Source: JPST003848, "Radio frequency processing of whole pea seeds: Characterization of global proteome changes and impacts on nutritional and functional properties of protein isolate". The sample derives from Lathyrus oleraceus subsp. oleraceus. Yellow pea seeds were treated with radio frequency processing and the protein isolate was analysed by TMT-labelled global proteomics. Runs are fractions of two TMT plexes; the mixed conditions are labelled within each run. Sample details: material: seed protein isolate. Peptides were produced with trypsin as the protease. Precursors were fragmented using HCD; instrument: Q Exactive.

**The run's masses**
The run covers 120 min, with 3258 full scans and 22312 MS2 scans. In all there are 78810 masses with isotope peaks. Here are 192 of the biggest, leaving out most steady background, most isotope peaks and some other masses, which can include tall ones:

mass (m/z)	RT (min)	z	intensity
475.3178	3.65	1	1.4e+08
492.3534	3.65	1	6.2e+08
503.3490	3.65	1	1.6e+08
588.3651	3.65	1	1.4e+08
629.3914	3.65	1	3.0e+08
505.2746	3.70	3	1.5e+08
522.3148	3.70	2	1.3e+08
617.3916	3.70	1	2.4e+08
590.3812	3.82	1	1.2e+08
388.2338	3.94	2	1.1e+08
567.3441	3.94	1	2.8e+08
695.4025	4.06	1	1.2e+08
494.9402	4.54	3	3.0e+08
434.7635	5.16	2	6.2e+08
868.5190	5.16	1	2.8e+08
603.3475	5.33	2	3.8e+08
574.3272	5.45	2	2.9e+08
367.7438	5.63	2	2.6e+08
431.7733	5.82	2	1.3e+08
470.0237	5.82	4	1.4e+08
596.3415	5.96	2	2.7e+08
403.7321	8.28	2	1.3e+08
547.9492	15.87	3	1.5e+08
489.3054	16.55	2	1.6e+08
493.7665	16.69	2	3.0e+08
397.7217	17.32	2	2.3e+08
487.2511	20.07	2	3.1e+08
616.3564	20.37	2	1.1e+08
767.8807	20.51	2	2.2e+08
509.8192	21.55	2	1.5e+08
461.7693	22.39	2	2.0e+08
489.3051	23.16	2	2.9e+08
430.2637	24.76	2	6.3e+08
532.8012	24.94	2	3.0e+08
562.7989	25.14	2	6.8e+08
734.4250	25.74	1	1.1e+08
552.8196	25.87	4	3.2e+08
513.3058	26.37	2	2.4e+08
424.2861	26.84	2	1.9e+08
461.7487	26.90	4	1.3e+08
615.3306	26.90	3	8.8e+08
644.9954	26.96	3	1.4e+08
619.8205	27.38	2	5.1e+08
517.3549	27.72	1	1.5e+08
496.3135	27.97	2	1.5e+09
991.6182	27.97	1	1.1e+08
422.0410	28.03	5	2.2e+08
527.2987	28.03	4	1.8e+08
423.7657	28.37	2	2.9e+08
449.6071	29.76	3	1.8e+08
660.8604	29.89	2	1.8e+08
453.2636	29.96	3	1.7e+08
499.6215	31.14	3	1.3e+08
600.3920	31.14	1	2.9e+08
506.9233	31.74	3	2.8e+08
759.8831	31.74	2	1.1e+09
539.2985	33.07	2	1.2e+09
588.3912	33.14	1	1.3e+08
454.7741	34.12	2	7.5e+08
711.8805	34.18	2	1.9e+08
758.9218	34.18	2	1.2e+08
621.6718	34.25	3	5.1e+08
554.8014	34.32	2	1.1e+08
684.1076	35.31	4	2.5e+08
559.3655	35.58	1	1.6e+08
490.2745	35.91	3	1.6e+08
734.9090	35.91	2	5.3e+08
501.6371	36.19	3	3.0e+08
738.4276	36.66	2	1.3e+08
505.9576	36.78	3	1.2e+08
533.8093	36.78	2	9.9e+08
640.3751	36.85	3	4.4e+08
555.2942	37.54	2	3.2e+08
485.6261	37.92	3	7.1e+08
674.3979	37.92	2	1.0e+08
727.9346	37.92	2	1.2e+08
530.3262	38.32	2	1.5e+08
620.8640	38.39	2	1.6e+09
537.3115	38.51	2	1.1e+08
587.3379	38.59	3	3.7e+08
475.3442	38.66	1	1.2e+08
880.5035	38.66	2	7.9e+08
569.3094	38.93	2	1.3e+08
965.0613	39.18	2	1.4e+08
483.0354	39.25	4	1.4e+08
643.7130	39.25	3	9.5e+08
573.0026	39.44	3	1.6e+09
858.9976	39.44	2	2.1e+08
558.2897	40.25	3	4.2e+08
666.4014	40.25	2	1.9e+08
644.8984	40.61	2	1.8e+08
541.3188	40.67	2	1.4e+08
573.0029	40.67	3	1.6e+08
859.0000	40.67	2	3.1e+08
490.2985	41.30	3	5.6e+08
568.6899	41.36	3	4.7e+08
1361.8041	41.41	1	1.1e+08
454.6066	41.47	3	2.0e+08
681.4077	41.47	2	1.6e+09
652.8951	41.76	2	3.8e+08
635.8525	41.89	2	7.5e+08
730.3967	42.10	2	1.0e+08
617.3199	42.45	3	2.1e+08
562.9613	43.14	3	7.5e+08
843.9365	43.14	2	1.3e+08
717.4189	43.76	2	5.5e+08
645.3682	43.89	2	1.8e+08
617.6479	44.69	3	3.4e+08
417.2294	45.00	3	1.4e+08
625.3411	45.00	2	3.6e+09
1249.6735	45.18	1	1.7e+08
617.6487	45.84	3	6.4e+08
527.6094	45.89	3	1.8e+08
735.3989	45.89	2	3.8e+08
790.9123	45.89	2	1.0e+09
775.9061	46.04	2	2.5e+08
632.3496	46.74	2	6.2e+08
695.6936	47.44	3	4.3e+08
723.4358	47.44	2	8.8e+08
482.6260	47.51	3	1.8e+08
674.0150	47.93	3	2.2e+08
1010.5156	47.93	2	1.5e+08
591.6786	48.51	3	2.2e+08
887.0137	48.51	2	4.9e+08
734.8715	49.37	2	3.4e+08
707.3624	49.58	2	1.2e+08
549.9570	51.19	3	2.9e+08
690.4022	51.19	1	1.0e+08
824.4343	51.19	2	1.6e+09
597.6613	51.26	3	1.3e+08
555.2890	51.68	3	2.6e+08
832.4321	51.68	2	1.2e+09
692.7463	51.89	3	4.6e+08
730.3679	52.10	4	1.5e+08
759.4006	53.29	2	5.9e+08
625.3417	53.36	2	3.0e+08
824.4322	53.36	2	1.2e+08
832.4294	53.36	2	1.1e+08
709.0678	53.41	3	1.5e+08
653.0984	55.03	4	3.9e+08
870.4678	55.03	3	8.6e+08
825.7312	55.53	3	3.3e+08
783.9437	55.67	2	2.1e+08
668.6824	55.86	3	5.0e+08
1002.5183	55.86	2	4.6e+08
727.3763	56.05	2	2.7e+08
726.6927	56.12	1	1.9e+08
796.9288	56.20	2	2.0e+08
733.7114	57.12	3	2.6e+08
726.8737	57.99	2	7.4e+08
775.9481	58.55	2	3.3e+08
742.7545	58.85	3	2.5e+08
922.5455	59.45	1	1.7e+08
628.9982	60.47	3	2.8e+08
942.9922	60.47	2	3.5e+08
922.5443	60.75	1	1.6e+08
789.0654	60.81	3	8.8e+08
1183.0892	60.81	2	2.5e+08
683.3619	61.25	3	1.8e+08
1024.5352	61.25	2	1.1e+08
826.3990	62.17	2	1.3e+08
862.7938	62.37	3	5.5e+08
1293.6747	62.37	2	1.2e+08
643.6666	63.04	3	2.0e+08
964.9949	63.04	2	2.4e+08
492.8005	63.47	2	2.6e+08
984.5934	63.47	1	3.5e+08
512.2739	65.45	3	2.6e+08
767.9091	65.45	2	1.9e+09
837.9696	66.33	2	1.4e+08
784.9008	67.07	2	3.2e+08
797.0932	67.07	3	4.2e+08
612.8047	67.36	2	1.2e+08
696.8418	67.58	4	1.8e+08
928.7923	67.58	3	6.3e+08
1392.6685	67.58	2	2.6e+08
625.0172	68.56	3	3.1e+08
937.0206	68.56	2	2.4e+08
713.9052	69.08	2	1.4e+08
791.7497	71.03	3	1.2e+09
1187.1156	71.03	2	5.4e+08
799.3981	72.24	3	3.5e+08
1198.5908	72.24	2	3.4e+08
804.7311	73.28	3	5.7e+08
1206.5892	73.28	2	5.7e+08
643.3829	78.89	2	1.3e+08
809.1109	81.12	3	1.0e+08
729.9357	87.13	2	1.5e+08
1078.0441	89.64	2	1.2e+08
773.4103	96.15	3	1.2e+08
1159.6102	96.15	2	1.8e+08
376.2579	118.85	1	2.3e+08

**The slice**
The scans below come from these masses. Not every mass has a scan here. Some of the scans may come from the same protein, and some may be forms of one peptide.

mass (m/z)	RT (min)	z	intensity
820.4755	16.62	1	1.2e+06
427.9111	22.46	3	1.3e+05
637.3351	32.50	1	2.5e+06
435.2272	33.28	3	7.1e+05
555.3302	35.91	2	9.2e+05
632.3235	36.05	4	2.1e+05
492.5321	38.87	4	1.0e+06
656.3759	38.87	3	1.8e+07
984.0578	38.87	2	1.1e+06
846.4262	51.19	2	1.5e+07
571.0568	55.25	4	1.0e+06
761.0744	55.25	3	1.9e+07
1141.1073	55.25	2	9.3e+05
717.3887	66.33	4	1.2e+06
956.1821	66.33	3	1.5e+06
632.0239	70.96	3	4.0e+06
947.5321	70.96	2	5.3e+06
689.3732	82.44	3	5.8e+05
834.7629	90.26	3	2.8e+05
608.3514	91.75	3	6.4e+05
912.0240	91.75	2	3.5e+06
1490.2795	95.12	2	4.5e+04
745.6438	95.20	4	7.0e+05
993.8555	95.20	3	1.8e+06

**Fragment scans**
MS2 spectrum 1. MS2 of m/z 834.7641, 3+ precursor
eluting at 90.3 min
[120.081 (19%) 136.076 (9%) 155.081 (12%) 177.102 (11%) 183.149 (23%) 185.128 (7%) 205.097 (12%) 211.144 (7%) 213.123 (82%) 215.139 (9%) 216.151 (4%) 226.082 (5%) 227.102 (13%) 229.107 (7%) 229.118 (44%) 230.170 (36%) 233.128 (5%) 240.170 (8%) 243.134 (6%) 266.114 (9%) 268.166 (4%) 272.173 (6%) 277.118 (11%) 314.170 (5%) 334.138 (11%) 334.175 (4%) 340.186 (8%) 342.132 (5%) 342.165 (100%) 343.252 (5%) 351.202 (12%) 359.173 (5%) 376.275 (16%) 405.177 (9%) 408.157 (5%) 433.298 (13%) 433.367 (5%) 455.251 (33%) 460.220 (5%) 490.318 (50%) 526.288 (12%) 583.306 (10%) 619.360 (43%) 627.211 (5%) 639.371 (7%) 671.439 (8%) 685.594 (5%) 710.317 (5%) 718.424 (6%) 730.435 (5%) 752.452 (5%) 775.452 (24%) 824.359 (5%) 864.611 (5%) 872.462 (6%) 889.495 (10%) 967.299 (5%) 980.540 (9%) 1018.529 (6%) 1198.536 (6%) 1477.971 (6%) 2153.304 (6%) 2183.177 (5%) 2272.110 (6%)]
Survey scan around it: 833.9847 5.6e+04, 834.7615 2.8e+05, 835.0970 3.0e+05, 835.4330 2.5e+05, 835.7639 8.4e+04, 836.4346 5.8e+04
ID: (ac)-AVEIAGFEMVQGPIENGVEGGK(tmt)
Confidence: secure
From: Proton pump-interactor 1 (KIW84_056801, A0A9D4WZB2)
Peak identities: 376.275: y1; 433.298: y2; 490.318: y3; 619.360: y4; 718.424: y5; 775.452: y6; 889.495: y7; 1018.529: y8; 213.123: b2; 342.165: b3; 455.251: b4; 526.288: b5; 583.306: b6; 351.202: y5-17^2; 872.462: y7-17; 185.128: a2; 314.170: a3; 155.081: GP internal; 177.102: GF-28 internal; 183.149: PI-28 internal; 205.097: GF internal; 211.144: PI internal; 215.139: EI-28 internal; 229.118: VE internal; 243.134: EI internal; 268.166: GPI internal; 277.118: FE internal; 334.138: GFE internal; 340.186: PIE internal; 359.173: MVQ internal; 405.177: AGFE internal; 408.157: FEM internal; 120.081: immonium F; 230.170: tag ion

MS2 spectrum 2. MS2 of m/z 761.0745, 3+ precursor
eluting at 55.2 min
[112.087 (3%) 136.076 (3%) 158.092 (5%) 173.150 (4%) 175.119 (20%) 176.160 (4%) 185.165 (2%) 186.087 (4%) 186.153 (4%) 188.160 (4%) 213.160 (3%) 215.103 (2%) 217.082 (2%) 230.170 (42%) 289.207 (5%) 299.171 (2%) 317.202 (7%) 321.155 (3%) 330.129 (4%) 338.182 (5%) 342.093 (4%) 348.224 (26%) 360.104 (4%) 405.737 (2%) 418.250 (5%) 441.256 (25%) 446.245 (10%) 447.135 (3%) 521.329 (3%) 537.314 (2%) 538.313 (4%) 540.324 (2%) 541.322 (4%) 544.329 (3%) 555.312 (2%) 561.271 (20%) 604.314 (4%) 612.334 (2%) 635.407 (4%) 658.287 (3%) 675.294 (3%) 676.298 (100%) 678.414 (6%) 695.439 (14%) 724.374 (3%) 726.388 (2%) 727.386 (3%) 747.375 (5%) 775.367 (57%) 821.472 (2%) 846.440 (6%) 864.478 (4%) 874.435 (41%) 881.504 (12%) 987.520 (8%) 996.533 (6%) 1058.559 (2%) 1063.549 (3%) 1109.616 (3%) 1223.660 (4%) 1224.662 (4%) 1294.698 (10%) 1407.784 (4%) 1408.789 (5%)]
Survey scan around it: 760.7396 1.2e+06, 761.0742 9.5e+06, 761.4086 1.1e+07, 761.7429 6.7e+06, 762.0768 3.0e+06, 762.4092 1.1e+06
ID: (tmt)-SEDDVVIANLDADK(tmt)YR
Confidence: secure
From: protein disulfide-isomerase (KIW84_064444, A0A9D4WBQ9)
Peak identities: 175.119: y1; 338.182: y2; 695.439: y3; 348.224: y3^2; 405.737: y4^2; 881.504: y5; 441.256: y5^2; 996.533: y6; 1109.616: y7; 555.312: y7^2; 1223.660: y8; 612.334: y8^2; 1294.698: y9; 1407.784: y10; 317.202: b1; 446.245: b2; 561.271: b3; 676.298: b4; 775.367: b5; 874.435: b6; 987.520: b7; 1058.559: b8; 158.092: y1-17; 321.155: y2-17; 678.414: y3-17; 864.478: y5-17; 658.287: b4-18; 289.207: a1; 418.250: a2; 747.375: a5; 846.440: a6; 185.165: VI-28 internal; 186.087: AN internal; 213.160: VI internal; 215.103: DV internal; 299.171: IAN internal; 330.129: DDV internal; 342.093: EDD-18 internal; 360.104: EDD internal; 521.329: K(tmt)Y internal; 544.329: ADK(tmt) internal; 112.087: immonium R-17; 136.076: immonium Y; 230.170: tag ion; 1224.662: y8+i; 1408.789: y10+i

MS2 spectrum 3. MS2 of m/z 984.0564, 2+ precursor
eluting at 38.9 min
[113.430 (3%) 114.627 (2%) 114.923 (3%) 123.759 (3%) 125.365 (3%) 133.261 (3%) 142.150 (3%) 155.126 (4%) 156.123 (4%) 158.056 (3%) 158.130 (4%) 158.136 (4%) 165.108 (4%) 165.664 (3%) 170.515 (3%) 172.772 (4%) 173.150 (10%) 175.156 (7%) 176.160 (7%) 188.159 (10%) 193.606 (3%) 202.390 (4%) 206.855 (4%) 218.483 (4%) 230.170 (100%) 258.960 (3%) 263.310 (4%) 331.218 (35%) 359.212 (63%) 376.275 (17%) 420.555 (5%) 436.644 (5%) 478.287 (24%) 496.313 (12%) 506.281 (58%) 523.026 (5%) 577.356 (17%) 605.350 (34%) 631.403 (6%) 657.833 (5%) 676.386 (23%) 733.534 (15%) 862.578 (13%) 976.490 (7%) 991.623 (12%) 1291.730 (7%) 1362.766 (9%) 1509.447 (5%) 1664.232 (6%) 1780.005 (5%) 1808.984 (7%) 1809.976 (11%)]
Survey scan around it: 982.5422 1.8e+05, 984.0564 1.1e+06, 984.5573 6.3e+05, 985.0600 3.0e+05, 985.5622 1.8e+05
ID: (tmt)-EFVAANDEEK(tmt)K(tmt)
Confidence: secure
From: protein disulfide-isomerase (KIW84_064444, A0A9D4WBQ9)
Peak identities: 376.275: y1; 733.534: y2; 862.578: y3; 991.623: y4; 1291.730: y7; 1362.766: y8; 359.212: b1; 506.281: b2; 605.350: b3; 676.386: b4; 976.490: b7; 331.218: a1; 478.287: a2; 577.356: a3; 230.170: tag ion

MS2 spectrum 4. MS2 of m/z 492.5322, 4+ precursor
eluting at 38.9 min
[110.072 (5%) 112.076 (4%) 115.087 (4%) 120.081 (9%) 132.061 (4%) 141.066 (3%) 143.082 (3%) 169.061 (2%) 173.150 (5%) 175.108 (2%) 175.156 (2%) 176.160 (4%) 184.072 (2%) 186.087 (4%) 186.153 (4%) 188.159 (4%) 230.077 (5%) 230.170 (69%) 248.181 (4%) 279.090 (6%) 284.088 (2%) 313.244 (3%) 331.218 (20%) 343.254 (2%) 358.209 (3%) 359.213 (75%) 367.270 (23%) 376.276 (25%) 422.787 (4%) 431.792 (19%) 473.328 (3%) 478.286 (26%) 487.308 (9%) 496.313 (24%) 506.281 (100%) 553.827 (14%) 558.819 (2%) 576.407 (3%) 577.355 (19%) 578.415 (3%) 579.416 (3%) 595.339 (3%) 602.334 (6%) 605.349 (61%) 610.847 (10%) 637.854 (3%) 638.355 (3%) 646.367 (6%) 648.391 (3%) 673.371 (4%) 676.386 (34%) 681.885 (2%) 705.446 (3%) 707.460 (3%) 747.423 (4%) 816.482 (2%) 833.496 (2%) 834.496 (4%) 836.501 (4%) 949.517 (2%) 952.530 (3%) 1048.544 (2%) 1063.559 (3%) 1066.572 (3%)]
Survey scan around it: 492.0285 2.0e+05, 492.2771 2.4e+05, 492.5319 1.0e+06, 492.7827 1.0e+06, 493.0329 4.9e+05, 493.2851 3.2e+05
The same neutral mass as scan 3, at another charge and at about the same time. The peaks in common include scan 3's b1, b2, b3, b4 and y1.
ID: (tmt)-EFVAANDEEK(tmt)K(tmt)
Confidence: secure
From: protein disulfide-isomerase (KIW84_064444, A0A9D4WBQ9)
Peak identities: 376.276: y1; 367.270: y2^2; 431.792: y3^2; 496.313: y4^2; 553.827: y5^2; 610.847: y6^2; 646.367: y7^2; 681.885: y8^2; 359.213: b1; 506.281: b2; 605.349: b3; 676.386: b4; 747.423: b5; 422.787: y3-18^2; 487.308: y4-18^2; 602.334: y6-17^2; 637.854: y7-17^2; 673.371: y8-17^2; 478.286: a2; 577.355: a3; 648.391: a4; 115.087: AA-28 internal; 143.082: AA internal; 186.087: AN internal; 230.077: ND internal; 120.081: immonium F; 230.170: tag ion; 638.355: y7-17^2+i

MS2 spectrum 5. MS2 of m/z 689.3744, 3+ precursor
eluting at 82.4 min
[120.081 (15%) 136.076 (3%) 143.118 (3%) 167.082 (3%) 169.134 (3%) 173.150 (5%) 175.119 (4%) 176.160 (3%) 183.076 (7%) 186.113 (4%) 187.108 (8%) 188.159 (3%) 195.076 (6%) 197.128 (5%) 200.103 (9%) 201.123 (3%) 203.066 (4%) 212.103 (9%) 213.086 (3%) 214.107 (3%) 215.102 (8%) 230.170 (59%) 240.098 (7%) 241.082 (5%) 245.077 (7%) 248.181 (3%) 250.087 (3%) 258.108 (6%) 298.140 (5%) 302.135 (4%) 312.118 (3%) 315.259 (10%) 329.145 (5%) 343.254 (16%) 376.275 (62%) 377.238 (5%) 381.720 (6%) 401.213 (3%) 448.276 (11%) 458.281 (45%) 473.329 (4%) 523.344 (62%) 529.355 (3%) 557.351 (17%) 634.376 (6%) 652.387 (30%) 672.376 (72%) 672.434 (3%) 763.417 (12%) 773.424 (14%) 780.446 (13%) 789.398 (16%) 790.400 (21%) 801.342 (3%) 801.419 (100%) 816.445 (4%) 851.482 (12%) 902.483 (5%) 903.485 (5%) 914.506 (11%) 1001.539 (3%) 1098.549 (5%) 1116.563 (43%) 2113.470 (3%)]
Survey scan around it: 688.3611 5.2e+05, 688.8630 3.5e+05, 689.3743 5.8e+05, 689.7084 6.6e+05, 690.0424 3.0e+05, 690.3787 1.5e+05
ID: (tmt)-IDVDELSDVAQEFK(tmt)
Confidence: secure
From: Thioredoxin h (Q8GUR8)
Peak identities: 376.275: y1; 523.344: y2; 652.387: y3; 780.446: y4; 851.482: y5; 343.254: b1; 458.281: b2; 557.351: b3; 672.376: b4; 801.419: b5; 914.506: b6; 1001.539: b7; 1116.563: b8; 634.376: y3-18; 763.417: y4-17; 381.720: y4-18^2; 1098.549: b8-18; 315.259: a1; 529.355: a3; 773.424: a5; 187.108: DV-28 internal; 200.103: AQ internal; 201.123: LS internal; 203.066: SD internal; 215.102: DV internal; 240.098: QE-18 internal; 245.077: DE internal; 258.108: QE internal; 302.135: SDV internal; 329.145: AQE internal; 120.081: immonium F; 230.170: tag ion

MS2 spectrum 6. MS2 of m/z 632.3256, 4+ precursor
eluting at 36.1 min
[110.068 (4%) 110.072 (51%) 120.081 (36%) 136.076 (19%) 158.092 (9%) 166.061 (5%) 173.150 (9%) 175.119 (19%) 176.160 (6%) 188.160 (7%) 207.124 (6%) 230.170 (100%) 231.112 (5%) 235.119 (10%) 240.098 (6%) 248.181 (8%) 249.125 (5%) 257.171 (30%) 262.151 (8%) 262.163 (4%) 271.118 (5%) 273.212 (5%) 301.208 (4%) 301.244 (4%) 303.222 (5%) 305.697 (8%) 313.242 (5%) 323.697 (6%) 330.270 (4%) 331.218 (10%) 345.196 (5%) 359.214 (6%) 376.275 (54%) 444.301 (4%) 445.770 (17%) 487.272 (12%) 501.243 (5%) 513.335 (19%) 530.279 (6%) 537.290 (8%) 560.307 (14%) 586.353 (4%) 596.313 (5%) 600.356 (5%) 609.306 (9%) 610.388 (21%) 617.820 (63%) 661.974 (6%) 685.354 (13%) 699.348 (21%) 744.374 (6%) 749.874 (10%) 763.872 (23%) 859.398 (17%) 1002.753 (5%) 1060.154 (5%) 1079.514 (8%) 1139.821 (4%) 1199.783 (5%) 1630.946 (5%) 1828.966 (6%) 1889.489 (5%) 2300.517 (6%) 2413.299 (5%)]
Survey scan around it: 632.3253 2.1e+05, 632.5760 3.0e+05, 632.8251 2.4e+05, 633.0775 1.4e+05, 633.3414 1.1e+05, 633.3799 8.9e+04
ID: (tmt)-TK(tmt)SDNDDYEFENPHK(tmt)
Confidence: secure
From: Proton pump-interactor 1 (KIW84_056801, A0A9D4WZB2)
Peak identities: 376.275: y1; 513.335: y2; 257.171: y2^2; 610.388: y3; 305.697: y3^2; 331.218: b1; 445.770: b4^2; 560.307: b6^2; 617.820: b7^2; 699.348: b8^2; 763.872: b9^2; 609.306: b7-17^2; 303.222: a1; 207.124: PH-28 internal; 235.119: PH internal; 110.072: immonium H; 120.081: immonium F; 136.076: immonium Y; 230.170: tag ion

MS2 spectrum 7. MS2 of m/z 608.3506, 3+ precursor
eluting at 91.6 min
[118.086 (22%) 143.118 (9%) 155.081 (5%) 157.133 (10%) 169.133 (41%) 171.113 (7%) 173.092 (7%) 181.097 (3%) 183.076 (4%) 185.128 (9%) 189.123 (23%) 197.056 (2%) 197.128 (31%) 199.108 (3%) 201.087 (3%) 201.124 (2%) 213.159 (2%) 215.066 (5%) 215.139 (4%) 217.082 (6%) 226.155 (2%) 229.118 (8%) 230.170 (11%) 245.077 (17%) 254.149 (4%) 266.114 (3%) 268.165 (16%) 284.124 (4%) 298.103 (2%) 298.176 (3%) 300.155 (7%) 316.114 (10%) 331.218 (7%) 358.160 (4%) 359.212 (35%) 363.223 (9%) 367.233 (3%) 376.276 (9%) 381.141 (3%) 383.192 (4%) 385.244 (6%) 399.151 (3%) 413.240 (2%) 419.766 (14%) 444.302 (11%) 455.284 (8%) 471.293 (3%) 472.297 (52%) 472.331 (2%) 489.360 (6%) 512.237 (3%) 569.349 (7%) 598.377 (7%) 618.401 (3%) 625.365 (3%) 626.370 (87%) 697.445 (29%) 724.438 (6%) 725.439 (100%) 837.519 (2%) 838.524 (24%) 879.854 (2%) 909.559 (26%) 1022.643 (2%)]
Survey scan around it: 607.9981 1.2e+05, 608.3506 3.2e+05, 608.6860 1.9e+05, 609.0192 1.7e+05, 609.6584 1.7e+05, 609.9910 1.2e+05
ID: (tmt)-ELPGVLALDEATPVAV
Confidence: secure
From: Phosphoglycerate kinase (KIW84_010283, A0A9D5B9J8)
Peak identities: 118.086: y1; 189.123: y2; 385.244: y4; 359.212: b1; 472.297: b2; 569.349: b3; 626.370: b4; 725.439: b5; 838.524: b6; 909.559: b7; 1022.643: b8; 171.113: y2-18; 367.233: y4-18; 331.218: a1; 444.302: a2; 598.377: a4; 697.445: a5; 155.081: PG internal; 157.133: LA-28 internal; 169.133: PV-28 internal; 173.092: AT internal; 181.097: TP-18 internal; 183.076: EA-18 internal; 185.128: LA internal; 197.128: PV internal; 199.108: TP internal; 201.087: EA internal; 201.124: LD-28 internal; 213.159: VL internal; 217.082: DE-28 internal; 229.118: LD internal; 245.077: DE internal; 254.149: PGV internal; 268.165: LPG internal; 298.103: DEA-18 internal; 298.176: TPV internal; 300.155: ALD internal; 316.114: DEA internal; 358.160: LDE internal; 413.240: LALD internal; 230.170: tag ion

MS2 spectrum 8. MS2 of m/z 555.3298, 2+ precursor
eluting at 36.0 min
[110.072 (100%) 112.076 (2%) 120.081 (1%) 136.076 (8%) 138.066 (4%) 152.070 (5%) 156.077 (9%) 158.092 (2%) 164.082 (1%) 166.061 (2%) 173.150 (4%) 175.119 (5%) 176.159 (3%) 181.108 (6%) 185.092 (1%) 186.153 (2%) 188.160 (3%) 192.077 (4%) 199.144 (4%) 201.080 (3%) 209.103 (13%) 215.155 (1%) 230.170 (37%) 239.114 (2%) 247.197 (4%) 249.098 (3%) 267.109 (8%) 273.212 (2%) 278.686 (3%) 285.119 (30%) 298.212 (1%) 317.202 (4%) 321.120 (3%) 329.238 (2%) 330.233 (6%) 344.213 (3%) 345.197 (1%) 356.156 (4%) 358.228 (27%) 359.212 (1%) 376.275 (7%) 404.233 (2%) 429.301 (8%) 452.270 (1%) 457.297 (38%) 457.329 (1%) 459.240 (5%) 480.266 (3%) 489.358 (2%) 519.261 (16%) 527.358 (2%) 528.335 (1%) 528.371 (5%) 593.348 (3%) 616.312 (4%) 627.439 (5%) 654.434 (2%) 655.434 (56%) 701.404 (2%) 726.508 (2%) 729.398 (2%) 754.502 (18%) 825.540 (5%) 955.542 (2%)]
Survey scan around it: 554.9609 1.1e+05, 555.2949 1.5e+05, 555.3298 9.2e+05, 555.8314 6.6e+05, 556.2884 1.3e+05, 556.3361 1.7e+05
ID: (tmt)-QVVVVAHE
Confidence: probable
From: a variant or close relative of Enoyl reductase (ER) domain-containing protein (KIW84_046206, A0A9D4XLA9)
Peak identities: 285.119: y2; 356.156: y3; 358.228: b1; 457.297: b2; 655.434: b4; 754.502: b5; 825.540: b6; 267.109: y2-18; 330.233: a1; 429.301: a2; 528.371: a3; 627.439: a4; 726.508: a5; 181.108: AH-28 internal; 199.144: VV internal; 209.103: AH internal; 298.212: VVV internal; 110.072: immonium H; 230.170: tag ion

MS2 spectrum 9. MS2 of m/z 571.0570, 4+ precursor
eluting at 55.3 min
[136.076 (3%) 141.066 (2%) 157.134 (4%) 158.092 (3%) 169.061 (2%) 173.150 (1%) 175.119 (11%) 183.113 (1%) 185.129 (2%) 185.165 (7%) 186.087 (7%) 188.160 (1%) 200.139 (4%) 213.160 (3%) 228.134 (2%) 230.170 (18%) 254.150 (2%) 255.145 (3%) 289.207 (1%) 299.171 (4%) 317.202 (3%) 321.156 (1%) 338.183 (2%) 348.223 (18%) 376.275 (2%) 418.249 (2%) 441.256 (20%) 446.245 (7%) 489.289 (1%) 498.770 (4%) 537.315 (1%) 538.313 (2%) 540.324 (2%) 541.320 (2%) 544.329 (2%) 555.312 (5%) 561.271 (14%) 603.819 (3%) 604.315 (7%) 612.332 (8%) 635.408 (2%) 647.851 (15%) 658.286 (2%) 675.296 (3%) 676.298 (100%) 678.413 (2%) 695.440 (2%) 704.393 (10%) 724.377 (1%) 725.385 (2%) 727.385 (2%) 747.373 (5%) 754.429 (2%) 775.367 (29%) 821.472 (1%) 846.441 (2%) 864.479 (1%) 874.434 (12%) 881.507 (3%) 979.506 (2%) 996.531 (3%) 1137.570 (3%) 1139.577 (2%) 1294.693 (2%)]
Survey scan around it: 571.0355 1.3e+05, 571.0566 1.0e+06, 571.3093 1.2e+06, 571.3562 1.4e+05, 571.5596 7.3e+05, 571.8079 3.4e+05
The same neutral mass as scan 2, in a different charge state and at about the same time. Shared peaks include scan 2's y3, y3^2, y5, y5^2, y6, y7^2, y8^2 and y9.
ID: (tmt)-SEDDVVIANLDADK(tmt)YR
Confidence: secure
From: protein disulfide-isomerase (KIW84_064444, A0A9D4WBQ9)
Peak identities: 175.119: y1; 338.183: y2; 695.440: y3; 348.223: y3^2; 881.507: y5; 441.256: y5^2; 996.531: y6; 498.770: y6^2; 555.312: y7^2; 612.332: y8^2; 1294.693: y9; 647.851: y9^2; 704.393: y10^2; 317.202: b1; 446.245: b2; 561.271: b3; 676.298: b4; 775.367: b5; 874.434: b6; 158.092: y1-17; 321.156: y2-17; 678.413: y3-17; 864.479: y5-17; 979.506: y6-17; 603.819: y8-17^2; 658.286: b4-18; 289.207: a1; 418.249: a2; 747.373: a5; 846.441: a6; 157.134: IA-28 internal; 185.129: IA internal; 185.165: VI-28 internal; 186.087: AN internal; 200.139: NL-28 internal; 213.160: VI internal; 228.134: NL internal; 299.171: IAN internal; 544.329: ADK(tmt) internal; 136.076: immonium Y; 230.170: tag ion

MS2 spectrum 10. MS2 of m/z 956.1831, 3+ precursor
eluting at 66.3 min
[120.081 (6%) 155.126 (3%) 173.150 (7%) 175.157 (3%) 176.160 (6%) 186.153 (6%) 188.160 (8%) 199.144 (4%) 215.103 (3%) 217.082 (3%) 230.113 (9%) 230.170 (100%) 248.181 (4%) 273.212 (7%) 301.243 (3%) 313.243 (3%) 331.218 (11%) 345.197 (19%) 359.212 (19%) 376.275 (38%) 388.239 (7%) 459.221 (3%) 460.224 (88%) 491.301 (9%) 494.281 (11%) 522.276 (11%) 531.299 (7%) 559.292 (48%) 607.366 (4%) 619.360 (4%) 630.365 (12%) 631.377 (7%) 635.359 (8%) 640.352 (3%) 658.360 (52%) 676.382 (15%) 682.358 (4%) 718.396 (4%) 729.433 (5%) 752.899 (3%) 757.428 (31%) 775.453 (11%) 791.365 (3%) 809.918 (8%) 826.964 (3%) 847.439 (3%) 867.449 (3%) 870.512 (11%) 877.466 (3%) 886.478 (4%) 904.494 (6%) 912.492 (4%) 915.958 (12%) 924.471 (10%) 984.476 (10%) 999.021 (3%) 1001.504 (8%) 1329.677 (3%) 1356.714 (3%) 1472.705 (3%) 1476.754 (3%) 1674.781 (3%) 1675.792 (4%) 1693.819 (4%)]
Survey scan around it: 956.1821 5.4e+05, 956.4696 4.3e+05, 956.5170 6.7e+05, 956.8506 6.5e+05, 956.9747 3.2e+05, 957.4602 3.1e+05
ID: (tmt)-DDVVVLSEENFEK(tmt)EVGQDK(tmt)
Confidence: secure
From: protein disulfide-isomerase (KIW84_064444, A0A9D4WBQ9)
Peak identities: 376.275: y1; 491.301: y2; 619.360: y3; 676.382: y4; 775.453: y5; 904.494: y6; 631.377: y7^2; 999.021: y13^2; 345.197: b1; 460.224: b2; 559.292: b3; 658.360: b4; 757.428: b5; 870.512: b6; 1329.677: b10; 1476.754: b11; 886.478: y6-18; 640.352: b4-18; 531.299: a3; 630.365: a4; 729.433: a5; 199.144: VV internal; 215.103: DV internal; 217.082: SE internal; 120.081: immonium F; 230.170: tag ion

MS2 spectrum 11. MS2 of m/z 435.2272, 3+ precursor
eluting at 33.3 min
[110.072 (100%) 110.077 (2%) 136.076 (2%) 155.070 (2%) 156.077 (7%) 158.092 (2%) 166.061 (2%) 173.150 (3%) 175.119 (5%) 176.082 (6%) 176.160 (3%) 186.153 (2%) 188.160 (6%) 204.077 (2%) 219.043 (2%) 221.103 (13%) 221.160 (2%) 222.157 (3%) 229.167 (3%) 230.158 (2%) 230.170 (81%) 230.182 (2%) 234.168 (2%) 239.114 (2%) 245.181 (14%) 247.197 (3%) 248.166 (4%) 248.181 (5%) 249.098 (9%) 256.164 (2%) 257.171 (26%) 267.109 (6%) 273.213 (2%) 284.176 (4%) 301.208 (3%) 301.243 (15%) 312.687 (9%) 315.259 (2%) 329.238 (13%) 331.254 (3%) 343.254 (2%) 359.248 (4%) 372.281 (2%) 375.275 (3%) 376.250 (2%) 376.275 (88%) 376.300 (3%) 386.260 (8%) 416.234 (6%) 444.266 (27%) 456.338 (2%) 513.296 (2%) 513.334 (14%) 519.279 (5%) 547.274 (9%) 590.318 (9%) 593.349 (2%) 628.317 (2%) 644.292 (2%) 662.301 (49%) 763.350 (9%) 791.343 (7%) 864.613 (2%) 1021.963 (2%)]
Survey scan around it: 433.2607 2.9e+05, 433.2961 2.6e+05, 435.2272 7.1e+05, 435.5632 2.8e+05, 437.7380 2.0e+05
ID: (tmt)-VDCDEHK(tmt)
Confidence: secure
From: protein disulfide-isomerase (KIW84_064444, A0A9D4WBQ9)
Peak identities: 376.275: y1; 513.334: y2; 257.171: y2^2; 329.238: b1; 444.266: b2; 547.274: b3; 662.301: b4; 791.343: b5; 359.248: y1-17; 312.687: y3-18^2; 644.292: b4-18; 301.243: a1; 519.279: a3; 763.350: a5; 219.043: DC internal; 239.114: EH-28 internal; 249.098: EH-18 internal; 267.109: EH internal; 110.072: immonium H; 230.170: tag ion

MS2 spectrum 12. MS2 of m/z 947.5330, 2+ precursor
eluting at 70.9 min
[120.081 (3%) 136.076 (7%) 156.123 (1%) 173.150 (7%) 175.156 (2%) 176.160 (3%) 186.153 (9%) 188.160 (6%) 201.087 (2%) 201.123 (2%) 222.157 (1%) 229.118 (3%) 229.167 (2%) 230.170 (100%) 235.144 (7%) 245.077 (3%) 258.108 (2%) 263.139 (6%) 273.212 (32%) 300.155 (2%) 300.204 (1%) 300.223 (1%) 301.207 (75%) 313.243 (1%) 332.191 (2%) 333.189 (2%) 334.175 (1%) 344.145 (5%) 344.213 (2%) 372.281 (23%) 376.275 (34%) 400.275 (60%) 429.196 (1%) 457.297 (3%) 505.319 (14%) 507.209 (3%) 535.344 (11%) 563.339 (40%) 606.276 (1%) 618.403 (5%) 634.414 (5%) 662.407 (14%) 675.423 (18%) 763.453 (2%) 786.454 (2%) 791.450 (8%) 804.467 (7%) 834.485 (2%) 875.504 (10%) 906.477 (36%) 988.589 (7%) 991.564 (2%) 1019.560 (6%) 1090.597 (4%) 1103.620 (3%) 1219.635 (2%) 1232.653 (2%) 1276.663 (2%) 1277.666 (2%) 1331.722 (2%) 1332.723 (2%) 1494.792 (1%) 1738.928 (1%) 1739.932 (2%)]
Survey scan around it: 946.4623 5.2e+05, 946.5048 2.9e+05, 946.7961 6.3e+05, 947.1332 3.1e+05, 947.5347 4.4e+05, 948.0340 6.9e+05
ID: (tmt)-AVYVEDIAEGLEK(tmt)
Confidence: secure
From: Enoyl reductase (ER) domain-containing protein (KIW84_046206, A0A9D4XLA9)
Peak identities: 376.275: y1; 505.319: y2; 618.403: y3; 675.423: y4; 804.467: y5; 875.504: y6; 988.589: y7; 1103.620: y8; 1232.653: y9; 1331.722: y10; 1494.792: y11; 301.207: b1; 400.275: b2; 563.339: b3; 662.407: b4; 791.450: b5; 906.477: b6; 1019.560: b7; 1090.597: b8; 1219.635: b9; 1276.663: b10; 786.454: y5-18; 273.212: a1; 372.281: a2; 535.344: a3; 634.414: a4; 763.453: a5; 991.564: a7; 201.087: AE internal; 201.123: VE-28 internal; 229.118: VE internal; 235.144: VY-28 internal; 245.077: ED internal; 258.108: AEG internal; 263.139: VY internal; 300.155: DIA internal; 344.145: VED internal; 429.196: EDIA internal; 507.209: YVED internal; 136.076: immonium Y; 230.170: tag ion; 1277.666: b10+i; 1332.723: y10+i

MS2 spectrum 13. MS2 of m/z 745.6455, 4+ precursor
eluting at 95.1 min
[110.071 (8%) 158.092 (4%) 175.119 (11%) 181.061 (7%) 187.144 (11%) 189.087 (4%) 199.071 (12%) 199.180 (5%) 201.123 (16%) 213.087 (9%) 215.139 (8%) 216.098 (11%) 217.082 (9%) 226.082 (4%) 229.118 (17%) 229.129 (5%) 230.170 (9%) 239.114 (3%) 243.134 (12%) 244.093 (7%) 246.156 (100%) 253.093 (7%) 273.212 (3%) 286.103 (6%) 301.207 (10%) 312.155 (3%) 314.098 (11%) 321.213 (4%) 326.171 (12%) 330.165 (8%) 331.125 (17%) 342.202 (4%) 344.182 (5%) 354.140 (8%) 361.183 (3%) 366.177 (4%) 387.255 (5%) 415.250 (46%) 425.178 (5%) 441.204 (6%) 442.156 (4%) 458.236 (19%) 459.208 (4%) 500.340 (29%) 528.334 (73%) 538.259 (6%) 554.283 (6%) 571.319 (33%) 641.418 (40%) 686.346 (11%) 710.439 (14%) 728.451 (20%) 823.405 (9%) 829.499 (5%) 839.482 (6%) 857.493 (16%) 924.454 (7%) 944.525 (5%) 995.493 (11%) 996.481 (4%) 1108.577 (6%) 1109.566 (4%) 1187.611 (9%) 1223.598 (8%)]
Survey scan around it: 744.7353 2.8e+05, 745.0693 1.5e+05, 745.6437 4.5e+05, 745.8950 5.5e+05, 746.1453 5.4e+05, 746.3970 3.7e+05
ID: (tmt)-ANLLSESQDILETIDLATHDIPDAR
Confidence: secure
From: ATP synthase 24 kDa subunit, mitochondrial (KIW84_071369, A0A9D4VI41)
Peak identities: 175.119: y1; 246.156: y2; 361.183: y3; 458.236: y4; 571.319: y5; 686.346: y6; 823.405: y7; 924.454: y8; 995.493: y9; 1108.577: y10; 1223.598: y11; 301.207: b1; 415.250: b2; 528.334: b3; 641.418: b4; 728.451: b5; 857.493: b6; 944.525: b7; 1187.611: b9; 158.092: y1-17; 229.129: y2-17; 441.204: y4-17; 710.439: b5-18; 839.482: b6-18; 273.212: a1; 387.255: a2; 500.340: a3; 829.499: a6; 187.144: TI-28 internal; 189.087: SE-28 internal; 199.071: SE-18 internal; 201.123: LS internal; 213.087: PD internal; 215.139: TI internal; 216.098: SQ internal; 217.082: SE internal; 229.118: DI internal; 239.114: TH internal; 243.134: LE internal; 244.093: QD internal; 253.093: HD internal; 312.155: LSE-18 internal; 326.171: DIP internal; 330.165: LSE internal; 331.125: SQD internal; 342.202: DIL internal; 344.182: LET internal; 354.140: THD internal; 366.177: HDI internal; 425.178: ATHD internal; 459.208: ETID internal; 110.071: immonium H; 230.170: tag ion

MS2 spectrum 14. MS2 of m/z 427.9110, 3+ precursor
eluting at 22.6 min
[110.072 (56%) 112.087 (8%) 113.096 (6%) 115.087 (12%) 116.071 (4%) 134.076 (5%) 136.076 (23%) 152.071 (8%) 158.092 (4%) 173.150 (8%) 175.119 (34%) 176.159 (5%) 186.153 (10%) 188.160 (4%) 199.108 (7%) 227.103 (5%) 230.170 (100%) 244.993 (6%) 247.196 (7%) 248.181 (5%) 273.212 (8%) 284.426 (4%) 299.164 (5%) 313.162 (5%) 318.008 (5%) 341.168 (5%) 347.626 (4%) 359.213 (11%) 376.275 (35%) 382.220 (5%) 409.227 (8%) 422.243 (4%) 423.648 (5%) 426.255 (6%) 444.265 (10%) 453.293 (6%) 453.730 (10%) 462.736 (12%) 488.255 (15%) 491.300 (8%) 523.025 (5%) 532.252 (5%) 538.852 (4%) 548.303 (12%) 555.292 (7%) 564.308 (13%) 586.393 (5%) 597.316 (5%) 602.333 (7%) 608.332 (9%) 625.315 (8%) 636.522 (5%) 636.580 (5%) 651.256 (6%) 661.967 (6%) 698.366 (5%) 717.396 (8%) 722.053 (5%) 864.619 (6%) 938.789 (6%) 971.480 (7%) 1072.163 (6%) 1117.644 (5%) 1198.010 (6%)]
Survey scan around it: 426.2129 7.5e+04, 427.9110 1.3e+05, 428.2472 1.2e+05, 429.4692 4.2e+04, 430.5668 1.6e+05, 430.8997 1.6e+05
ID: none found

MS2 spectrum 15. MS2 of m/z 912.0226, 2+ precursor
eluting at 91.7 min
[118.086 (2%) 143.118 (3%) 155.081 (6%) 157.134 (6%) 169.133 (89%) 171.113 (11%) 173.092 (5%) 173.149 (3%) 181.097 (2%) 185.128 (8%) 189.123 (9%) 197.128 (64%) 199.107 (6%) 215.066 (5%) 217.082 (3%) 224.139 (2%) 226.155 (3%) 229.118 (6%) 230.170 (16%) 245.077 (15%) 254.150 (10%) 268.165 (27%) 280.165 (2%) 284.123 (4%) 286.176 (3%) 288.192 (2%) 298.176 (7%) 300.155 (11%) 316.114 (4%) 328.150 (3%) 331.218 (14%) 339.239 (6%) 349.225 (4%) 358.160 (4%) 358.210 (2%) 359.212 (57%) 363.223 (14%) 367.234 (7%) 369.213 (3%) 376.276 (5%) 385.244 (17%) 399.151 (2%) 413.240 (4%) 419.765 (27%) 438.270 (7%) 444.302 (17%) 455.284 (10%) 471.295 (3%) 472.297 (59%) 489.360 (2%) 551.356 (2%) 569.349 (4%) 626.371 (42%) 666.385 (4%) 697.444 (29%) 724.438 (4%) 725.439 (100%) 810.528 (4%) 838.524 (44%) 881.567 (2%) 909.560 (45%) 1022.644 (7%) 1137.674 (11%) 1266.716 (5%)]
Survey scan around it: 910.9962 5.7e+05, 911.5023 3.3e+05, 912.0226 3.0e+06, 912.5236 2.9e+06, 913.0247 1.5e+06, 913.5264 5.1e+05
Same neutral mass as scan 7, at another charge and at about the same time. Recurring here: that scan's b4, b5, b6, b7, b8, y1, y2 and y4.
ID: (tmt)-ELPGVLALDEATPVAV
Confidence: secure
From: Phosphoglycerate kinase (KIW84_010283, A0A9D5B9J8)
Peak identities: 118.086: y1; 189.123: y2; 288.192: y3; 385.244: y4; 359.212: b1; 472.297: b2; 569.349: b3; 626.371: b4; 725.439: b5; 838.524: b6; 909.560: b7; 1022.644: b8; 1137.674: b9; 1266.716: b10; 171.113: y2-18; 367.234: y4-18; 331.218: a1; 444.302: a2; 697.444: a5; 810.528: a6; 881.567: a7; 155.081: PG internal; 157.134: LA-28 internal; 169.133: PV-28 internal; 173.092: AT internal; 181.097: TP-18 internal; 185.128: LA internal; 197.128: PV internal; 199.107: TP internal; 217.082: DE-28 internal; 229.118: LD internal; 245.077: DE internal; 254.150: PGV internal; 268.165: LPG internal; 280.165: TPV-18 internal; 298.176: TPV internal; 300.155: ALD internal; 316.114: DEA internal; 358.160: LDE internal; 369.213: ATPV internal; 413.240: LALD internal; 438.270: PGVLA internal; 551.356: PGVLAL internal; 230.170: tag ion

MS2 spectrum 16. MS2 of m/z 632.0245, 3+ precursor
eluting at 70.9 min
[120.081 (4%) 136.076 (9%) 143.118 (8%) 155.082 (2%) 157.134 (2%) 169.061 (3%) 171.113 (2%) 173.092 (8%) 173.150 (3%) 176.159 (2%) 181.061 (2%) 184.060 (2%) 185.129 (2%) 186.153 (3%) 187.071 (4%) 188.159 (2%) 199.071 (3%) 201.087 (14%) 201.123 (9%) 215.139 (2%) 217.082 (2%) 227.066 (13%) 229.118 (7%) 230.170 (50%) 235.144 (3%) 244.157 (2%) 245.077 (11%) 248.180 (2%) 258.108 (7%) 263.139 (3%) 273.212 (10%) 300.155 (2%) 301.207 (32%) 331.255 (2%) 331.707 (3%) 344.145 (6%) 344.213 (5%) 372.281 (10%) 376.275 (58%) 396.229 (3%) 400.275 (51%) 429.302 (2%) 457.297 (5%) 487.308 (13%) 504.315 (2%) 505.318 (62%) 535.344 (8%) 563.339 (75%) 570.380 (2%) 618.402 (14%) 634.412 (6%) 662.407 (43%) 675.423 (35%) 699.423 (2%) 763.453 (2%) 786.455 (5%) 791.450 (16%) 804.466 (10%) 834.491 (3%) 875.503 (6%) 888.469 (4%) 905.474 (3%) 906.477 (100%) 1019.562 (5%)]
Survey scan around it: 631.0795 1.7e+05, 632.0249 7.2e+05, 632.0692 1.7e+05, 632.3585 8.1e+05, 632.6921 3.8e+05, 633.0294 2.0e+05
Same neutral mass as scan 12, in a different charge state and at about the same time. The peaks in common include scan 12's b6, b7, y1, y2, y3, y4, y5 and y6.
ID: (tmt)-AVYVEDIAEGLEK(tmt)
Confidence: secure
From: Enoyl reductase (ER) domain-containing protein (KIW84_046206, A0A9D4XLA9)
Peak identities: 376.275: y1; 505.318: y2; 618.402: y3; 675.423: y4; 804.466: y5; 875.503: y6; 301.207: b1; 400.275: b2; 563.339: b3; 662.407: b4; 791.450: b5; 906.477: b6; 1019.562: b7; 487.308: y2-18; 244.157: y2-18^2; 786.455: y5-18; 888.469: b6-18; 273.212: a1; 372.281: a2; 535.344: a3; 634.412: a4; 763.453: a5; 143.118: GL-28 internal; 157.134: IA-28 internal; 169.061: EG-18 internal; 171.113: GL internal; 173.092: AE-28 internal; 185.129: IA internal; 187.071: EG internal; 201.087: AE internal; 201.123: VE-28 internal; 217.082: ED-28 internal; 227.066: ED-18 internal; 229.118: VE internal; 235.144: VY-28 internal; 245.077: ED internal; 258.108: AEG internal; 263.139: VY internal; 300.155: DIA internal; 344.145: VED internal; 136.076: immonium Y; 230.170: tag ion

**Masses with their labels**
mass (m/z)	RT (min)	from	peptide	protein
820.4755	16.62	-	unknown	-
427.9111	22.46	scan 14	unknown	-
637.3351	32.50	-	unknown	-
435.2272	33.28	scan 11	(tmt)-VDCDEHK(tmt)	protein disulfide-isomerase (A0A9D4WBQ9)
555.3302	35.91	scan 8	(tmt)-QVVVVAHE	a variant or close relative of Enoyl reductase (ER) domain-containing protein (A0A9D4XLA9)
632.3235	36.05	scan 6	(tmt)-TK(tmt)SDNDDYEFENPHK(tmt)	Proton pump-interactor 1 (A0A9D4WZB2)
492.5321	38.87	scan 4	(tmt)-EFVAANDEEK(tmt)K(tmt)	protein disulfide-isomerase (A0A9D4WBQ9)
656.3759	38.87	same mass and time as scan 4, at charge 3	(tmt)-EFVAANDEEK(tmt)K(tmt)	protein disulfide-isomerase (A0A9D4WBQ9)
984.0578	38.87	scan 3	(tmt)-EFVAANDEEK(tmt)K(tmt)	protein disulfide-isomerase (A0A9D4WBQ9)
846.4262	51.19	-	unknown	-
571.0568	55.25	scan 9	(tmt)-SEDDVVIANLDADK(tmt)YR	protein disulfide-isomerase (A0A9D4WBQ9)
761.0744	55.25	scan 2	(tmt)-SEDDVVIANLDADK(tmt)YR	protein disulfide-isomerase (A0A9D4WBQ9)
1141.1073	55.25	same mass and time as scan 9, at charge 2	(tmt)-SEDDVVIANLDADK(tmt)YR	protein disulfide-isomerase (A0A9D4WBQ9)
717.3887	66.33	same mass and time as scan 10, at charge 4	(tmt)-DDVVVLSEENFEK(tmt)EVGQDK(tmt)	protein disulfide-isomerase (A0A9D4WBQ9)
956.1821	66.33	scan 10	(tmt)-DDVVVLSEENFEK(tmt)EVGQDK(tmt)	protein disulfide-isomerase (A0A9D4WBQ9)
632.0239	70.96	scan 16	(tmt)-AVYVEDIAEGLEK(tmt)	Enoyl reductase (ER) domain-containing protein (A0A9D4XLA9)
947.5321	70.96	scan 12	(tmt)-AVYVEDIAEGLEK(tmt)	Enoyl reductase (ER) domain-containing protein (A0A9D4XLA9)
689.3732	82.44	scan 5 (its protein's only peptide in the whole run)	(tmt)-IDVDELSDVAQEFK(tmt)	Thioredoxin h (Q8GUR8) (rests on one peptide)
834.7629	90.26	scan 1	(ac)-AVEIAGFEMVQGPIENGVEGGK(tmt)	Proton pump-interactor 1 (A0A9D4WZB2)
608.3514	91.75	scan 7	(tmt)-ELPGVLALDEATPVAV	Phosphoglycerate kinase (A0A9D5B9J8)
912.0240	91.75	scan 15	(tmt)-ELPGVLALDEATPVAV	Phosphoglycerate kinase (A0A9D5B9J8)
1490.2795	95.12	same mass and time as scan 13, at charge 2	(tmt)-ANLLSESQDILETIDLATHDIPDAR	ATP synthase 24 kDa subunit, mitochondrial (A0A9D4VI41)
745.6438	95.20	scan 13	(tmt)-ANLLSESQDILETIDLATHDIPDAR	ATP synthase 24 kDa subunit, mitochondrial (A0A9D4VI41)
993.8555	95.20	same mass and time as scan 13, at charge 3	(tmt)-ANLLSESQDILETIDLATHDIPDAR	ATP synthase 24 kDa subunit, mitochondrial (A0A9D4VI41)

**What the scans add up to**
- Scans 1 and 6: 2 peptides of Proton pump-interactor 1 (KIW84_056801, A0A9D4WZB2). These scans cover residues 2-23 and 433-447 of its 605 residues.
- Scans 2, 3, 4, 9, 10 and 11: 4 peptides of protein disulfide-isomerase (KIW84_064444, A0A9D4WBQ9). These scans cover residues 27-45, 84-90, 194-209 and 279-289 of its 362 residues.
- Scans 8, 12 and 16: 2 peptides of Enoyl reductase (ER) domain-containing protein (KIW84_046206, A0A9D4XLA9) or of its close relatives.